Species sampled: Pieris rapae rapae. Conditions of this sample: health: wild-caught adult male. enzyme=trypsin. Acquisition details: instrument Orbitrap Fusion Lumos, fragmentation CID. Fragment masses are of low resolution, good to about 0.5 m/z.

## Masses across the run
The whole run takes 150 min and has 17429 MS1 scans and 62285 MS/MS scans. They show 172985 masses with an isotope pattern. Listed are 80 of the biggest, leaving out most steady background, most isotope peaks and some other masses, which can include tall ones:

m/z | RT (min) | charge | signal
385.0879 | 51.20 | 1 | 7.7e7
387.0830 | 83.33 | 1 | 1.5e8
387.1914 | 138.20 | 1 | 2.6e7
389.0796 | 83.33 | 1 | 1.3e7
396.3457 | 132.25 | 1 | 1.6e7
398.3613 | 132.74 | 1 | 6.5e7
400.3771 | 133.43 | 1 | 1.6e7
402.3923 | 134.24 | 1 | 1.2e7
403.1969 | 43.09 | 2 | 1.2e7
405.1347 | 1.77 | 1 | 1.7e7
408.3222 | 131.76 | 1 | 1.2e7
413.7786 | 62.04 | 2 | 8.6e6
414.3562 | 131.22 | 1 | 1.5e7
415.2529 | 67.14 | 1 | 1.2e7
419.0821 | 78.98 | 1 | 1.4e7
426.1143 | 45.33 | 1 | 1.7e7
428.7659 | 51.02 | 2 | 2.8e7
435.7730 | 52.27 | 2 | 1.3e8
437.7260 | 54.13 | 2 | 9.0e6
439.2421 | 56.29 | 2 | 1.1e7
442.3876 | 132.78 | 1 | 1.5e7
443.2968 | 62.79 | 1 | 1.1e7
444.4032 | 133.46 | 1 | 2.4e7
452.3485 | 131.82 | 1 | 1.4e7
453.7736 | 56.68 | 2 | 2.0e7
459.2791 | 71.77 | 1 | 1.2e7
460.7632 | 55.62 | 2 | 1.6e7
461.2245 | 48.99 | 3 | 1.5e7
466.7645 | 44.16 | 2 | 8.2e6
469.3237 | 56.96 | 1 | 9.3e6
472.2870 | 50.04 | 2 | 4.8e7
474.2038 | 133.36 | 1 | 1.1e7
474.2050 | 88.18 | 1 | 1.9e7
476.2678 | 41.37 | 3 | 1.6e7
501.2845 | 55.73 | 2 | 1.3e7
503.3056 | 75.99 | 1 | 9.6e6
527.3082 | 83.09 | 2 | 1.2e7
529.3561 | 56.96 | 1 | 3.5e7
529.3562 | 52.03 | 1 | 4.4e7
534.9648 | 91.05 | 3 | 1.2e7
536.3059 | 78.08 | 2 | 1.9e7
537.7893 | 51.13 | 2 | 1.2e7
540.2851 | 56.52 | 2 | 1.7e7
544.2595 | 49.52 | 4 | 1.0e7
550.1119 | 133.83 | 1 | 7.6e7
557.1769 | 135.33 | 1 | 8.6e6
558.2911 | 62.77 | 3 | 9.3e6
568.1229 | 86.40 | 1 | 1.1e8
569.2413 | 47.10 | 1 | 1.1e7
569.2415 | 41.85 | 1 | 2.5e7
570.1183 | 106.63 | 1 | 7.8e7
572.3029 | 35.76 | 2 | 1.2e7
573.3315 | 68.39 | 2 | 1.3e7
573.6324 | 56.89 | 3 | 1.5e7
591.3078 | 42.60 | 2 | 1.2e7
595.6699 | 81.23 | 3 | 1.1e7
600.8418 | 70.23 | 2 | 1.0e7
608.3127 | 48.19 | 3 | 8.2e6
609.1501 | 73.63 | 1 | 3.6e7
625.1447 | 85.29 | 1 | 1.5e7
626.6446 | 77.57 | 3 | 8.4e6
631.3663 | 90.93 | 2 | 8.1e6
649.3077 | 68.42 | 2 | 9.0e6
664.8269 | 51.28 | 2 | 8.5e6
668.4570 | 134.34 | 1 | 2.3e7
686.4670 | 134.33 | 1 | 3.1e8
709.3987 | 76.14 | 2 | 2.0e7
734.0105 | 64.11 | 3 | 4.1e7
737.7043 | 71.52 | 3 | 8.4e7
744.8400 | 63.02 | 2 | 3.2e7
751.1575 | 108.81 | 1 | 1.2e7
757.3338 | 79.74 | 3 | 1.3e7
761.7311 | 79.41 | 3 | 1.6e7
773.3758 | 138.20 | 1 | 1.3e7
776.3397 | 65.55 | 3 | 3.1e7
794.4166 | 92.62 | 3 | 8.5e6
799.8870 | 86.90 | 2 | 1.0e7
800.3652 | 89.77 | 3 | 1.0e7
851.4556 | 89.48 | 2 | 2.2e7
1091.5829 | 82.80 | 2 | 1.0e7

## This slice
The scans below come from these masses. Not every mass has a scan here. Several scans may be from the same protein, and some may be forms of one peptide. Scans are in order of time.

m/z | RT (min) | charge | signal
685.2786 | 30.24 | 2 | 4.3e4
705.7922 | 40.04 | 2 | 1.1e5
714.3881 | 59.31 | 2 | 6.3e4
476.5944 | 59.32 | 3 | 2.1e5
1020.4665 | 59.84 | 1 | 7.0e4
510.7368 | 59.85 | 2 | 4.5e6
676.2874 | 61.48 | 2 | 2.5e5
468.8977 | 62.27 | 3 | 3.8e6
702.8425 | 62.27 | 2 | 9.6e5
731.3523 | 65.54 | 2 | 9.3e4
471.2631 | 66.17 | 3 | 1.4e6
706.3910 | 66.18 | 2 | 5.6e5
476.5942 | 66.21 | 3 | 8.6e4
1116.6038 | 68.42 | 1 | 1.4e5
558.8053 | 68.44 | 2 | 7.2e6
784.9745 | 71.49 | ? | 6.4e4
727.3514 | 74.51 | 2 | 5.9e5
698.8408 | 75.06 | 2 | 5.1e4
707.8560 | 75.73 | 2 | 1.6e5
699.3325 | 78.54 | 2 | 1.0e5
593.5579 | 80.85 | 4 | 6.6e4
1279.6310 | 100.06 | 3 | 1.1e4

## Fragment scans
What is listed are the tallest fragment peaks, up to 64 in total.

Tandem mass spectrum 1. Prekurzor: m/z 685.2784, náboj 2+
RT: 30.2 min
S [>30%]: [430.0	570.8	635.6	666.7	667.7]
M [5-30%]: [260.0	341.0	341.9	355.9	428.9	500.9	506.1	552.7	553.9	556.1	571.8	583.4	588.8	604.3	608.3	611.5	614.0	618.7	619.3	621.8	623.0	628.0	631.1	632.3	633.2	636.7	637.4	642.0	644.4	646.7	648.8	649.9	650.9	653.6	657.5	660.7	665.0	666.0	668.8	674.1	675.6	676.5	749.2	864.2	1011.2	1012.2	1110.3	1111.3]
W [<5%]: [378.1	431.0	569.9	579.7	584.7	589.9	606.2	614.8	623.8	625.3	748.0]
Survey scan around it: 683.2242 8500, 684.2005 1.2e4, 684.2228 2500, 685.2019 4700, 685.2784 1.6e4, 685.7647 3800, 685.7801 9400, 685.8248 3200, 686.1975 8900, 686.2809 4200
Labelled peaks:
| m/z | ion |
|---|---|
| 378.1 | y3 |
| 749.2 | y6 |
| 1011.2 | y8 |
| 1110.3 | y9 |
| 635.6 | y10++ |
| 260.0 | b2 |
| 341.0 | b3-H2O |
| 506.1 | b4 or y4 |
| 864.2 | y7 or b7 |
| 1111.3 | y9 M+1 |
First choice: VC[+57.0215]VM[+15.9949]DNEQC[+57.0215]AK
Reliability: high
Lower-ranked matches: none
From: Seminal fluid protein, trypsin-like serine protease domain (A0A220K8M8, Pieris rapae)

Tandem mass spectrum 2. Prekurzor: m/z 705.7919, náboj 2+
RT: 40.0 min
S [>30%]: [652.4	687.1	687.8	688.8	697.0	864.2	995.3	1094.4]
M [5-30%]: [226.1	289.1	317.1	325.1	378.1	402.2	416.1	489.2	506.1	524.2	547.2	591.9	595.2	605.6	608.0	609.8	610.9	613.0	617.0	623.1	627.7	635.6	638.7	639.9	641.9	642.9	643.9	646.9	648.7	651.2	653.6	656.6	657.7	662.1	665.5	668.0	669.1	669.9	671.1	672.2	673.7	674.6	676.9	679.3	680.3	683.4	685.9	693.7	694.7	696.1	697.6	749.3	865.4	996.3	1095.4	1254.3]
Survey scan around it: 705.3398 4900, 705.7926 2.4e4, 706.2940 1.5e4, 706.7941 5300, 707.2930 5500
Labelled peaks:
| m/z | ion |
|---|---|
| 378.1 | y3 |
| 506.1 | y4 |
| 749.3 | y6 |
| 864.2 | y7 |
| 995.3 | y8 |
| 1094.4 | y9 |
| 1254.3 | y10 |
| 627.7 | y10++ |
| 317.1 | b2 |
| 416.1 | b3 |
| 547.2 | b4 |
| 662.1 | b5 |
| 289.1 | a2 |
| 489.2 | y4-NH3 or y8-H2O++ |
| 697.0 | prec-H2O++ |
| 865.4 | y7 M+1 |
| 996.3 | y8 M+1 |
| 1095.4 | y9 M+1 |
First choice: [+57.0215]-VC[+57.0215]VMDNEQC[+57.0215]AK
Reliability: high
Lower-ranked matches: none
From: Seminal fluid protein, trypsin-like serine protease domain (A0A220K8M8, Pieris rapae)

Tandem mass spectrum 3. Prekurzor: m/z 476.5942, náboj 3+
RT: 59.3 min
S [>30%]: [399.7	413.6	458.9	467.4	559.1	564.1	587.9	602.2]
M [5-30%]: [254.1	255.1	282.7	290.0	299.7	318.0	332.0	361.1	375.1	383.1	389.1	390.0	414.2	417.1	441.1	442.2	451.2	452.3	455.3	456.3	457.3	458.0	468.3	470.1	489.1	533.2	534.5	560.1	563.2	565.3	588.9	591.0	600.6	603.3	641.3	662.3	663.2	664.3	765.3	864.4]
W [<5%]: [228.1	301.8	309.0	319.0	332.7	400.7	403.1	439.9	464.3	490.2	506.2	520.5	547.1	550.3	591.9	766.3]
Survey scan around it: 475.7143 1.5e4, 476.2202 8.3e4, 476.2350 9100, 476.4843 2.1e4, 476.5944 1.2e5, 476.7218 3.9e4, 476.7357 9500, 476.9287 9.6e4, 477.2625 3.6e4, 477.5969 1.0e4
Labelled peaks:
| m/z | ion |
|---|---|
| 361.1 | y3 |
| 489.1 | y4 |
| 602.2 | y5 |
| 765.3 | y6 |
| 383.1 | y6++ |
| 864.4 | y7 |
| 506.2 | y8++ |
| 587.9 | y9++ |
| 254.1 | b2 |
| 417.1 | b3 |
| 564.1 | b4 |
| 282.7 | b4++ |
| 663.2 | b5 |
| 332.0 | b5++ |
| 413.6 | b6++ |
| 470.1 | b7++ |
| 534.5 | b8++ |
| 591.0 | b9++ |
| 641.3 | b10++ |
| 547.1 | b4-NH3 |
| 389.1 | a3 |
| 490.2 | y4 M+1 |
| 565.3 | b4 M+1 |
| 603.3 | y5 M+1 |
| 664.3 | b5 M+1 |
| 766.3 | y6 M+1 |
First choice: RPYM[+15.9949]VYLQLTK
Reliability: very high
Lower-ranked matches: none
From: Seminal fluid protein, trypsin-like serine protease domain (A0A220K8M8, Pieris rapae)

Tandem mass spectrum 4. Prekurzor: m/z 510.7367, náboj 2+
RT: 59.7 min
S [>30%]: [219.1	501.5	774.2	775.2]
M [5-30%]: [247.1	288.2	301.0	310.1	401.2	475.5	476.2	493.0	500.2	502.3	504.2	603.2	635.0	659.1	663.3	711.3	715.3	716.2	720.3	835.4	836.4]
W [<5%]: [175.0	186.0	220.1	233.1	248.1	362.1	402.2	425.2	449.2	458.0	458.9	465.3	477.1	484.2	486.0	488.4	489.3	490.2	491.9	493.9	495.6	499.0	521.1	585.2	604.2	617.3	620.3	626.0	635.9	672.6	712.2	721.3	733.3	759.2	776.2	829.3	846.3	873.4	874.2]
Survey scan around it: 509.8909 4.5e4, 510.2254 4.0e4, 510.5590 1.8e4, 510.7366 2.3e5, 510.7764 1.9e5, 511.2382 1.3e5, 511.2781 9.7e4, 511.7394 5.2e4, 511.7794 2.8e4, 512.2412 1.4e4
Labelled peaks:
| m/z | ion |
|---|---|
| 310.1 | y2 |
| 425.2 | y3 |
| 774.2 | y6 |
| 873.4 | y7 |
| 247.1 | b2 |
| 362.1 | b3 |
| 449.2 | b4 |
| 711.3 | b6 |
| 219.1 | a2 |
| 501.5 | prec-H2O++ |
| 712.2 | b6 M+1 |
| 775.2 | y6 M+1 |
First choice: FVDSFDYK
Reliability: very high
Lower-ranked matches: none
From: Seminal fluid protein, trypsin-like serine protease domain (A0A220K8M8, Pieris rapae)

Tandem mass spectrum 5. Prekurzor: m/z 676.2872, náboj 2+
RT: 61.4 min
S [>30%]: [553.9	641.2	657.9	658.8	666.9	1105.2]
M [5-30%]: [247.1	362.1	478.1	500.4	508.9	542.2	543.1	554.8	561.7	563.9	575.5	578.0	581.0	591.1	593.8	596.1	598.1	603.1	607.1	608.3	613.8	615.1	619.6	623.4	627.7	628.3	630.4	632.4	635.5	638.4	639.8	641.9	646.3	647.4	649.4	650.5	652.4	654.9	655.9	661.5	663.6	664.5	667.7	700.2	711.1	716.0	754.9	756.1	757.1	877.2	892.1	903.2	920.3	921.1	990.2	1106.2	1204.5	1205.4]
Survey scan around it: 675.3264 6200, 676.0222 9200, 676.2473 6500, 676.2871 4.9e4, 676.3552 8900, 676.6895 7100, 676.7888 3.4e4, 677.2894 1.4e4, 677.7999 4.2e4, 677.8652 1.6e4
Relative to scan 4, this peptide measures about 331.10 Da heavier. The peaks in common include that scan's b2, b3 and b6. Moved by the same mass: scan 4's y2 to 641.2 (y5 here), y3 to 756.1 (y6 here), y6 to 1105.2 (y9 here).
Labelled peaks:
| m/z | ion |
|---|---|
| 478.1 | y4 |
| 641.2 | y5 |
| 756.1 | y6 |
| 903.2 | y7 |
| 990.2 | y8 |
| 1105.2 | y9 |
| 247.1 | b2 |
| 362.1 | b3 |
| 596.1 | b5 |
| 711.1 | b6 |
| 578.0 | b5-H2O |
| 666.9 | prec-H2O++ |
| 757.1 | y6 M+1 |
| 1106.2 | y9 M+1 |
First choice: FVDSFDYKSDE
Reliability: very high
Lower-ranked matches: none
From: Seminal fluid protein, trypsin-like serine protease domain (A0A220K8M8, Pieris rapae)

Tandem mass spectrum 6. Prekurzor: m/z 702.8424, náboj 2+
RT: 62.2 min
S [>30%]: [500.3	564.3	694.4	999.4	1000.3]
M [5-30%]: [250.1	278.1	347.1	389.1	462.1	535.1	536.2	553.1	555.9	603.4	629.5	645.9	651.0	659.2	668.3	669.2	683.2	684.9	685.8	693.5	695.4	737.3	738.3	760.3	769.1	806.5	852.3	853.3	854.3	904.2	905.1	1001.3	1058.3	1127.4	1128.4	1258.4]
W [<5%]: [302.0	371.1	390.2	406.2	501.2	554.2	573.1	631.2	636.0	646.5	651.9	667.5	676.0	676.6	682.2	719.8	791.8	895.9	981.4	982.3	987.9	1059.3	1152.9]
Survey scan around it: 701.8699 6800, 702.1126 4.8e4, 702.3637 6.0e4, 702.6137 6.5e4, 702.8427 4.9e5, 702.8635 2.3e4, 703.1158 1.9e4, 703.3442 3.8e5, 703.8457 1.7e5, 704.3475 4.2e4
Labelled peaks:
| m/z | ion |
|---|---|
| 347.1 | y3 |
| 462.1 | y4 |
| 737.3 | y6 |
| 852.3 | y7 |
| 999.4 | y8 |
| 500.3 | y8++ |
| 564.3 | y9++ |
| 645.9 | y10++ |
| 278.1 | b2 |
| 406.2 | b3 |
| 553.1 | b4 |
| 668.3 | b5 |
| 1058.3 | b8 |
| 1258.4 | b10 |
| 981.4 | y8-H2O |
| 389.1 | b3-NH3 |
| 535.1 | b4-H2O |
| 250.1 | a2 |
| 1127.4 | y9 or b9-H2O |
| 390.2 | b3-NH3 M+1 |
| 554.2 | b4 M+1 |
| 669.2 | b5 M+1 |
| 738.3 | y6 M+1 |
| 853.3 | y7 M+1 |
| 1000.3 | y8 M+1 |
| 1059.3 | b8 M+1 |
First choice: NYKFDFQDSIK
Reliability: very high
Lower-ranked matches: none
From: Seminal fluid protein, trypsin-like serine protease domain (A0A220K8M8, Pieris rapae)

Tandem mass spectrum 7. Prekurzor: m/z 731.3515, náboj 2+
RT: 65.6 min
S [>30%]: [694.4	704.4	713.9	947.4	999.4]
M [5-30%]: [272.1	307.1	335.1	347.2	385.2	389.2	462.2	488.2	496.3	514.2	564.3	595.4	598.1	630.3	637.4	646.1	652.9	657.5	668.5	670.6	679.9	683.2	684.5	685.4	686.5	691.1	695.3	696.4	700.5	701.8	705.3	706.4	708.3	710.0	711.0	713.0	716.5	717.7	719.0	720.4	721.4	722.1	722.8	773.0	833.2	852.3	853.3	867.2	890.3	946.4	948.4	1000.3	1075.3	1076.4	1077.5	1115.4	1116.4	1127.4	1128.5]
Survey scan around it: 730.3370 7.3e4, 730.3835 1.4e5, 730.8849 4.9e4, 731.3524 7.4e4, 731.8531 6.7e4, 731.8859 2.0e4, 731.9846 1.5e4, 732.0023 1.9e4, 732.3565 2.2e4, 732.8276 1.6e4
Compared with scan 6, the neutral mass is about 57.02 Da heavier. Recurring here: scan 6's y3, y4, y7, y8 and y9++. Shifted by that mass: scan 6's b2 to 335.1, b8 to 1115.4.
Labelled peaks:
| m/z | ion |
|---|---|
| 347.2 | y3 |
| 462.2 | y4 |
| 852.3 | y7 |
| 999.4 | y8 |
| 1127.4 | y9 |
| 564.3 | y9++ |
| 335.1 | b2 |
| 1115.4 | b8 |
| 708.3 | b5-NH3 |
| 307.1 | a2 |
| 722.1 | prec-H2O++ |
| 853.3 | y7 M+1 |
| 1116.4 | b8 M+1 |
| 1128.5 | y9 M+1 |
First choice: [+57.0215]-NYKFDFQDSIK
Reliability: high
Lower-ranked matches: none
From: Seminal fluid protein, trypsin-like serine protease domain (A0A220K8M8, Pieris rapae)

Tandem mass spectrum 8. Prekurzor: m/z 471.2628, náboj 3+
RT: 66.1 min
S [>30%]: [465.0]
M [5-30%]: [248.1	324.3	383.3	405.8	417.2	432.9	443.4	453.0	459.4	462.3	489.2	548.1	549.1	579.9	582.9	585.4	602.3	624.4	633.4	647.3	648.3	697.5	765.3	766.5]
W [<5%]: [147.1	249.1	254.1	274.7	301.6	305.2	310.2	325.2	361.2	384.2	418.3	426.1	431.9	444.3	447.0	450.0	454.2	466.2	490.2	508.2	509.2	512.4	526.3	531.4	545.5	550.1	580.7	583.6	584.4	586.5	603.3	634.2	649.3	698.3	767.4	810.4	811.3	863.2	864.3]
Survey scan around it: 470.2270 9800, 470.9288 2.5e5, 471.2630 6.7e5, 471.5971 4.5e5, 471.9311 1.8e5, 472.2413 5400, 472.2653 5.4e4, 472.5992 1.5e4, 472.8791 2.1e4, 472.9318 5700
Relative to scan 3, this peptide measures about 15.99 Da lighter. The peaks in common include that scan's b2, b3, y3, y4, y5, y6, y6++ and y7. Shifted by that mass, divided by the ion's charge: scan 3's b4 to 548.1, b5 to 647.3, b5++ to 324.3, b6++ to 405.8, b7++ to 462.3.
Labelled peaks:
| m/z | ion |
|---|---|
| 147.1 | y1 |
| 248.1 | y2 |
| 361.2 | y3 |
| 489.2 | y4 |
| 602.3 | y5 |
| 301.6 | y5++ |
| 765.3 | y6 |
| 383.3 | y6++ |
| 864.3 | y7 |
| 432.9 | y7++ |
| 579.9 | y9++ |
| 254.1 | b2 |
| 417.2 | b3 |
| 548.1 | b4 |
| 647.3 | b5 |
| 324.3 | b5++ |
| 810.4 | b6 |
| 405.8 | b6++ |
| 462.3 | b7++ |
| 526.3 | b8++ |
| 582.9 | b9++ |
| 633.4 | b10++ |
| 624.4 | b10-H2O++ |
| 465.0 | prec-H2O+++ |
| 490.2 | y4 M+1 |
| 549.1 | b4 M+1 |
| 603.3 | y5 M+1 |
| 648.3 | b5 M+1 |
| 766.5 | y6 M+1 |
| 811.3 | b6 M+1 |
First choice: RPYMVYLQLTK
Reliability: very high
Lower-ranked matches: none
From: Seminal fluid protein, trypsin-like serine protease domain (A0A220K8M8, Pieris rapae)

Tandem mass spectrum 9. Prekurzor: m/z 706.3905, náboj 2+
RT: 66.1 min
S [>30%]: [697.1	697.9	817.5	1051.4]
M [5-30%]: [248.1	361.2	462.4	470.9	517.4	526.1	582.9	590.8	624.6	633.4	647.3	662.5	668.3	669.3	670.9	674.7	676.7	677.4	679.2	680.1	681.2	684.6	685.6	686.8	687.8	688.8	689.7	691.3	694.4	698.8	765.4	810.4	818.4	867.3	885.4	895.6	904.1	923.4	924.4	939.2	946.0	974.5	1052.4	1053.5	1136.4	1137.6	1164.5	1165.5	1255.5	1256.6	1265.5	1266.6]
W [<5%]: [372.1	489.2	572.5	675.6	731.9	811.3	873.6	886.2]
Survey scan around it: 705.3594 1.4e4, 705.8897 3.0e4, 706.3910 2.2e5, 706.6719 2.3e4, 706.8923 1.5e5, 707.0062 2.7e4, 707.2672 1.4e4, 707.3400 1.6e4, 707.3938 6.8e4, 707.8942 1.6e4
The same neutral mass as scan 8, at another charge and at about the same time. Recurring here: that scan's b6, b7++, b9++, b10++, y2, y3, y4 and y6.
Labelled peaks:
| m/z | ion |
|---|---|
| 248.1 | y2 |
| 361.2 | y3 |
| 489.2 | y4 |
| 765.4 | y6 |
| 1255.5 | y10 |
| 647.3 | b5 |
| 810.4 | b6 |
| 923.4 | b7 |
| 462.4 | b7++ |
| 1051.4 | b8 |
| 1164.5 | b9 |
| 582.9 | b9++ |
| 1265.5 | b10 |
| 633.4 | b10++ |
| 697.1 | prec-H2O++ |
| 811.3 | b6 M+1 |
| 924.4 | b7 M+1 |
| 1052.4 | b8 M+1 |
| 1165.5 | b9 M+1 |
| 1256.6 | y10 M+1 |
| 1266.6 | b10 M+1 |
First choice: RPYMVYLQLTK
Reliability: very high
Lower-ranked matches: none
From: Seminal fluid protein, trypsin-like serine protease domain (A0A220K8M8, Pieris rapae)

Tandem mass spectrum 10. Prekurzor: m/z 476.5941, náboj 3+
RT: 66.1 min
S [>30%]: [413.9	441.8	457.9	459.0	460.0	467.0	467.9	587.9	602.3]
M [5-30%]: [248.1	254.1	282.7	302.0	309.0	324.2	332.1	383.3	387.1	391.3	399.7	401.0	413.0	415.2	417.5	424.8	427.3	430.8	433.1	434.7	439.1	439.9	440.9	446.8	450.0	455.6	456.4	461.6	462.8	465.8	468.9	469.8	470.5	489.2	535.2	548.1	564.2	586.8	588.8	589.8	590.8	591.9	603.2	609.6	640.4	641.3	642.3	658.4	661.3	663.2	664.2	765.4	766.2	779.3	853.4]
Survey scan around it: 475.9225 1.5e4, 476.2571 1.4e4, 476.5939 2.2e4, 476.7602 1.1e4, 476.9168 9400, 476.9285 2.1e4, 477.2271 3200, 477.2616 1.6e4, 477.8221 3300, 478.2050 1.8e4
The same precursor as scan 3, but 7 min later. The peaks in common include that scan's b5++, b6++, b9++, y4, y5, y6, y6++ and y9++.
Labelled peaks:
| m/z | ion |
|---|---|
| 248.1 | y2 |
| 489.2 | y4 |
| 602.3 | y5 |
| 302.0 | y5++ |
| 765.4 | y6 |
| 383.3 | y6++ |
| 587.9 | y9++ |
| 254.1 | b2 |
| 564.2 | b4 |
| 282.7 | b4++ |
| 663.2 | b5 |
| 332.1 | b5++ |
| 413.9 | b6++ |
| 590.8 | b9++ |
| 603.2 | y5 M+1 |
| 664.2 | b5 M+1 |
| 766.2 | y6 M+1 |
First choice: RPYM[+15.9949]VYLQLTK
Reliability: very high
Lower-ranked matches: none
From: Seminal fluid protein, trypsin-like serine protease domain (A0A220K8M8, Pieris rapae)

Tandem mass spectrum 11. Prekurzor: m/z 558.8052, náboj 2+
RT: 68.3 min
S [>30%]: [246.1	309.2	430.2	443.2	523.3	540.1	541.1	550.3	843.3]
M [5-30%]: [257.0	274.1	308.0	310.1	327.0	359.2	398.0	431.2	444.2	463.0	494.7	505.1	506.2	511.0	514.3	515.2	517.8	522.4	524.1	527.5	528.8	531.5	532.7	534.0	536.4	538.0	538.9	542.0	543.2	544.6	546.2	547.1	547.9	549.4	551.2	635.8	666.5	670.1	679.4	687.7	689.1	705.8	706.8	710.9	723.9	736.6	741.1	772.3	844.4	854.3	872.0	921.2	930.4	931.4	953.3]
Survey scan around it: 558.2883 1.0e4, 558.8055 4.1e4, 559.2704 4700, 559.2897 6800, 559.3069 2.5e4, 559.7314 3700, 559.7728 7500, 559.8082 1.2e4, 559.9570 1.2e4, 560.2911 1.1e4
Labelled peaks:
| m/z | ion |
|---|---|
| 359.2 | y3 |
| 430.2 | y4 |
| 772.3 | y7 |
| 843.3 | y8 |
| 930.4 | y9 |
| 274.1 | b2 |
| 327.0 | b3-H2O |
| 670.1 | b6-NH3 |
| 741.1 | b7-NH3 |
| 854.3 | b8-NH3 |
| 246.1 | y2 or a2 |
| 844.4 | y8 M+1 |
| 931.4 | y9 M+1 |
First choice: WSANDIAIVK
Reliability: very high
Lower-ranked matches: none
From: Seminal fluid protein, trypsin-like serine protease domain (A0A220K8M8, Pieris rapae)

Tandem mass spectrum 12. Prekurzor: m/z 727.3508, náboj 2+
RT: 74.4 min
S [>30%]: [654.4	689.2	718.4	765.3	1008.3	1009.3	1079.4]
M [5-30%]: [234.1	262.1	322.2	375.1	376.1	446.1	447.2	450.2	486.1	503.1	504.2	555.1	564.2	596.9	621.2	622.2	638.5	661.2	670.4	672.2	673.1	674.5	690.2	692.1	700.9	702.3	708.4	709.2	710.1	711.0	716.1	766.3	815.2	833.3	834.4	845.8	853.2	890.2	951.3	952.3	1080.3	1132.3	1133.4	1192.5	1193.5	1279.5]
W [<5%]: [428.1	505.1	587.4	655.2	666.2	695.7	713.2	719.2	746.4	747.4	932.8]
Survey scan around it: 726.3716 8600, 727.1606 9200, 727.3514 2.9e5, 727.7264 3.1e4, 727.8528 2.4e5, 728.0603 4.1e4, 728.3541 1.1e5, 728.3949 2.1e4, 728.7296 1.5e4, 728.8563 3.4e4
Labelled peaks:
| m/z | ion |
|---|---|
| 322.2 | y2 |
| 450.2 | y3 |
| 564.2 | y4 |
| 621.2 | y5 |
| 708.4 | y6 |
| 765.3 | y7 |
| 951.3 | y8 |
| 1008.3 | y9 |
| 1079.4 | y10 |
| 1192.5 | y11 |
| 596.9 | y11++ |
| 670.4 | y12++ |
| 262.1 | b2 |
| 375.1 | b3 |
| 446.1 | b4 |
| 503.1 | b5 |
| 689.2 | b6 |
| 746.4 | b7 |
| 833.3 | b8 |
| 890.2 | b9 |
| 1132.3 | b11 |
| 1279.5 | b12 |
| 747.4 | y7-H2O |
| 428.1 | b4-H2O |
| 486.1 | b5-NH3 |
| 815.2 | b8-H2O |
| 234.1 | a2 |
| 718.4 | prec-H2O++ |
| 376.1 | b3 M+1 |
| 447.2 | b4 M+1 |
| 622.2 | y5 M+1 |
| 766.3 | y7 M+1 |
| 834.4 | b8 M+1 |
| 1009.3 | y9 M+1 |
| 1080.3 | y10 M+1 |
| 1133.4 | b11 M+1 |
| 1193.5 | y11 M+1 |
First choice: [+57.0215]-GFIAGWGSGNQFR
Reliability: high
Lower-ranked matches: none
From: Seminal fluid protein, trypsin-like serine protease domain (A0A220K8M8, Pieris rapae)

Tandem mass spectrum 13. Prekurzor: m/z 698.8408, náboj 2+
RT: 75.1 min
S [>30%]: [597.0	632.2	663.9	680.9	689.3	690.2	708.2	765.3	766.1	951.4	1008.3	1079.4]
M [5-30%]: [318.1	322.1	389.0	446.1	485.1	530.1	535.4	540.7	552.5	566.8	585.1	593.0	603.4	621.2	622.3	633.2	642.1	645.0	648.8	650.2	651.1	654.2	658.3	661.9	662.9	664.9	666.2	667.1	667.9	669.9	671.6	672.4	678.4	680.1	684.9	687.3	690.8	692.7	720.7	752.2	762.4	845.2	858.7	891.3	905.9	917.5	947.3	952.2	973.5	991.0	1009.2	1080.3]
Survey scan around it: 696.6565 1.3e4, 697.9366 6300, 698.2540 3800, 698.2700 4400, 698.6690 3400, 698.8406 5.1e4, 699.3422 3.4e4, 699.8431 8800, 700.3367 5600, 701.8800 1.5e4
Compared with scan 12, the neutral mass is about 57.02 Da lighter. The peaks in common include scan 12's y2, y5, y6, y7, y8, y9, y10 and y11++. Moved by the same mass: scan 12's b3 to 318.1, b4 to 389.0, b5 to 446.1, b6 to 632.2, b7 to 689.3.
Labelled peaks:
| m/z | ion |
|---|---|
| 322.1 | y2 |
| 621.2 | y5 |
| 708.2 | y6 |
| 765.3 | y7 |
| 951.4 | y8 |
| 1008.3 | y9 |
| 1079.4 | y10 |
| 597.0 | y11++ |
| 318.1 | b3 |
| 389.0 | b4 |
| 446.1 | b5 |
| 632.2 | b6 |
| 689.3 | b7 |
| 947.3 | b10 |
| 633.2 | b6 M+1 |
| 952.2 | y8 M+1 |
| 1009.2 | y9 M+1 |
| 1080.3 | y10 M+1 |
First choice: GFIAGWGSGNQFR
Reliability: very high
Lower-ranked matches: none
From: Seminal fluid protein, trypsin-like serine protease domain (A0A220K8M8, Pieris rapae)

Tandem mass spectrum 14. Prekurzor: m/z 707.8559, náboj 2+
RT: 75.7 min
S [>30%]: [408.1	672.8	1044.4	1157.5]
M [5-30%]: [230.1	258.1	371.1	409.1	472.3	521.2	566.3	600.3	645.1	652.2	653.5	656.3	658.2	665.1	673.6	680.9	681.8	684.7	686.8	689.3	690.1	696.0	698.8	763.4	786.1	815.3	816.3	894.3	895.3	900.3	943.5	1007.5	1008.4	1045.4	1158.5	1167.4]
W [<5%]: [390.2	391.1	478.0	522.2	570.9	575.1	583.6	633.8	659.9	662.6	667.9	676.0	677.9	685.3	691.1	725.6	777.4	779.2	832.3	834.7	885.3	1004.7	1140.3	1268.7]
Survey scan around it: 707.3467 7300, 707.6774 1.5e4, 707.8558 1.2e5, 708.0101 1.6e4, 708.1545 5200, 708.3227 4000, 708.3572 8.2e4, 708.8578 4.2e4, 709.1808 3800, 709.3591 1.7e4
Labelled peaks:
| m/z | ion |
|---|---|
| 408.1 | y3 |
| 521.2 | y4 |
| 652.2 | y5 |
| 815.3 | y6 |
| 943.5 | y7 |
| 1044.4 | y8 |
| 1157.5 | y9 |
| 258.1 | b2 |
| 371.1 | b3 |
| 600.3 | b5 |
| 763.4 | b6 |
| 894.3 | b7 |
| 1007.5 | b8 |
| 1167.4 | b9 |
| 1268.7 | b10 |
| 390.2 | y3-H2O |
| 391.1 | y3-NH3 |
| 230.1 | a2 or y2-H2O |
| 472.3 | b4 or y7++ |
| 698.8 | prec-H2O++ |
| 409.1 | y3 M+1 |
| 522.2 | y4 M+1 |
| 816.3 | y6 M+1 |
| 895.3 | b7 M+1 |
| 1008.4 | b8 M+1 |
| 1045.4 | y8 M+1 |
| 1158.5 | y9 M+1 |
First choice: [+57.0215]-SIITQYMIC[+57.0215]TK
Reliability: moderate
Lower-ranked matches: none
From: Seminal fluid protein, trypsin-like serine protease domain (A0A220K8M8, Pieris rapae), if the peptide is right

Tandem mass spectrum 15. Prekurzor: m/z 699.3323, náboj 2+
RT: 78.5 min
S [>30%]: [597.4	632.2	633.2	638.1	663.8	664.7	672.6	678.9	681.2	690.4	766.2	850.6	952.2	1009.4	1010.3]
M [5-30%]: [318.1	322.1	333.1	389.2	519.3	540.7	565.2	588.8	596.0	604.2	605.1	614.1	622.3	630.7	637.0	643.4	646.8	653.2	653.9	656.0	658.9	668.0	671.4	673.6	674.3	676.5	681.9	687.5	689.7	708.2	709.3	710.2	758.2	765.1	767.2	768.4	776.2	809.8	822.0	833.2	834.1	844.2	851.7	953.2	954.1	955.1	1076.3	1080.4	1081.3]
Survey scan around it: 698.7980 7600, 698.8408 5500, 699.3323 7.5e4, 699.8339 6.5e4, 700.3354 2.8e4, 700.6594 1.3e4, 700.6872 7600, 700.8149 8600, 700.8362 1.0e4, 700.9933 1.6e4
Against scan 13, the neutral mass is about 0.98 Da heavier. Recurring here: scan 13's b3, b4, b6, y2 and y11++.
Labelled peaks:
| m/z | ion |
|---|---|
| 322.1 | y2 |
| 565.2 | y4 |
| 622.3 | y5 |
| 709.3 | y6 |
| 766.2 | y7 |
| 952.2 | y8 |
| 1009.4 | y9 |
| 1080.4 | y10 |
| 540.7 | y10++ |
| 597.4 | y11++ |
| 318.1 | b3 |
| 389.2 | b4 |
| 632.2 | b6 |
| 776.2 | b8 |
| 833.2 | b9 |
| 1076.3 | b11 |
| 604.2 | y5-H2O |
| 614.1 | b6-H2O |
| 758.2 | b8-H2O |
| 690.4 | prec-H2O++ |
| 710.2 | y6 M+1 |
| 767.2 | y7 M+1 |
| 953.2 | y8 M+1 |
| 1081.3 | y10 M+1 |
First choice: GFIAGWGSGNQ[+0.9840]FR
Reliability: low
Lower-ranked matches: GFIAGWGSGN[+0.9840]QFR (low)
The doubt is over which residue is modified.
From: Seminal fluid protein, trypsin-like serine protease domain (A0A220K8M8, Pieris rapae)

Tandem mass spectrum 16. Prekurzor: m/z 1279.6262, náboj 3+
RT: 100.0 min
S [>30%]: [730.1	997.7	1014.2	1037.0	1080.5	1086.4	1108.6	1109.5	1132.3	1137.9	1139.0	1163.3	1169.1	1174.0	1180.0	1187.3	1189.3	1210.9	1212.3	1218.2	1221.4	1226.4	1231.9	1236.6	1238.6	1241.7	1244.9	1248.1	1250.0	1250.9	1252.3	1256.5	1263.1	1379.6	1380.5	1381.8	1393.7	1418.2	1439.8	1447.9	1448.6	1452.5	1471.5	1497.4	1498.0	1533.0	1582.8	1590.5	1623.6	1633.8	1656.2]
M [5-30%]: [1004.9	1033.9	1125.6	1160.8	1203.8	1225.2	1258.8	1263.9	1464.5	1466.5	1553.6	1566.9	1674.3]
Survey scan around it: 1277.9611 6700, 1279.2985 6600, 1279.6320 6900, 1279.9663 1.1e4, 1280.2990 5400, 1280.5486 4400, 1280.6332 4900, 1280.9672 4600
Labelled peaks:
| m/z | ion |
|---|---|
| 1582.8 | y14 |
| 1086.4 | y20++ |
| 1379.6 | y25++ |
| 1447.9 | y26++ |
| 1497.4 | y27++ |
| 1553.6 | y28++ |
| 1160.8 | y32+++ |
| 1250.0 | b23++ |
First choice: GWLC[+57.0215]GGVIVHPLYVLTSAAC[+57.0215]VEDADHFYIVSGTTK selected as M+1
Reliability: moderate
Lower-ranked matches: none
From: Seminal fluid protein, trypsin-like serine protease domain (A0A220K8M8, Pieris rapae), if the peptide is right

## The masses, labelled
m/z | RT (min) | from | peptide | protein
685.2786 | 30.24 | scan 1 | VC[+57.0215]VM[+15.9949]DNEQC[+57.0215]AK | Seminal fluid protein, trypsin-like serine protease domain (A0A220K8M8)
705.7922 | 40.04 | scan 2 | [+57.0215]-VC[+57.0215]VMDNEQC[+57.0215]AK | Seminal fluid protein, trypsin-like serine protease domain (A0A220K8M8)
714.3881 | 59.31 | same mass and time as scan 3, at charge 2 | RPYM[+15.9949]VYLQLTK | Seminal fluid protein, trypsin-like serine protease domain (A0A220K8M8)
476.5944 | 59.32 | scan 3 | RPYM[+15.9949]VYLQLTK | Seminal fluid protein, trypsin-like serine protease domain (A0A220K8M8)
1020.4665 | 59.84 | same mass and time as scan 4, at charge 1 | FVDSFDYK | Seminal fluid protein, trypsin-like serine protease domain (A0A220K8M8)
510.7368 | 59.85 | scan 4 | FVDSFDYK | Seminal fluid protein, trypsin-like serine protease domain (A0A220K8M8)
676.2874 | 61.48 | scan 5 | FVDSFDYKSDE | Seminal fluid protein, trypsin-like serine protease domain (A0A220K8M8)
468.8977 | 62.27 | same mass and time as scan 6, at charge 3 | NYKFDFQDSIK | Seminal fluid protein, trypsin-like serine protease domain (A0A220K8M8)
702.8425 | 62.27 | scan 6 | NYKFDFQDSIK | Seminal fluid protein, trypsin-like serine protease domain (A0A220K8M8)
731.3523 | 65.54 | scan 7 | [+57.0215]-NYKFDFQDSIK | Seminal fluid protein, trypsin-like serine protease domain (A0A220K8M8)
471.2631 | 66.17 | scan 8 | RPYMVYLQLTK | Seminal fluid protein, trypsin-like serine protease domain (A0A220K8M8)
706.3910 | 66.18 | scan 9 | RPYMVYLQLTK | Seminal fluid protein, trypsin-like serine protease domain (A0A220K8M8)
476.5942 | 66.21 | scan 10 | RPYM[+15.9949]VYLQLTK | Seminal fluid protein, trypsin-like serine protease domain (A0A220K8M8)
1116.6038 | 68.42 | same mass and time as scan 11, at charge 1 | WSANDIAIVK | Seminal fluid protein, trypsin-like serine protease domain (A0A220K8M8)
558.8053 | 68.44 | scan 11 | WSANDIAIVK | Seminal fluid protein, trypsin-like serine protease domain (A0A220K8M8)
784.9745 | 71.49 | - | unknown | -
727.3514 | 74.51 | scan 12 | [+57.0215]-GFIAGWGSGNQFR | Seminal fluid protein, trypsin-like serine protease domain (A0A220K8M8)
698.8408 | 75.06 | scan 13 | GFIAGWGSGNQFR | Seminal fluid protein, trypsin-like serine protease domain (A0A220K8M8)
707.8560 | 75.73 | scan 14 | [+57.0215]-SIITQYMIC[+57.0215]TK (uncertain) | Seminal fluid protein, trypsin-like serine protease domain (A0A220K8M8), if the peptide is right
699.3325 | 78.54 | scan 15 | GFIAGWGSGNQ[+0.9840]FR (site uncertain) | Seminal fluid protein, trypsin-like serine protease domain (A0A220K8M8)
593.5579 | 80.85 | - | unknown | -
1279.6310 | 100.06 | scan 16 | GWLC[+57.0215]GGVIVHPLYVLTSAAC[+57.0215]VEDADHFYIVSGTTK selected as M+1 (uncertain) | Seminal fluid protein, trypsin-like serine protease domain (A0A220K8M8), if the peptide is right

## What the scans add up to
- Scans 1, 2, 3, 4, 5, 6, 7, 8, 9, 10, 11, 12, 13 and 15: 7 peptides of Seminal fluid protein, trypsin-like serine protease domain (A0A220K8M8, Pieris rapae). These scans cover residues 83-93, 138-148, 165-185, 222-234 and 257-267 of its 538 residues. Scans 14 and 16 may belong here too.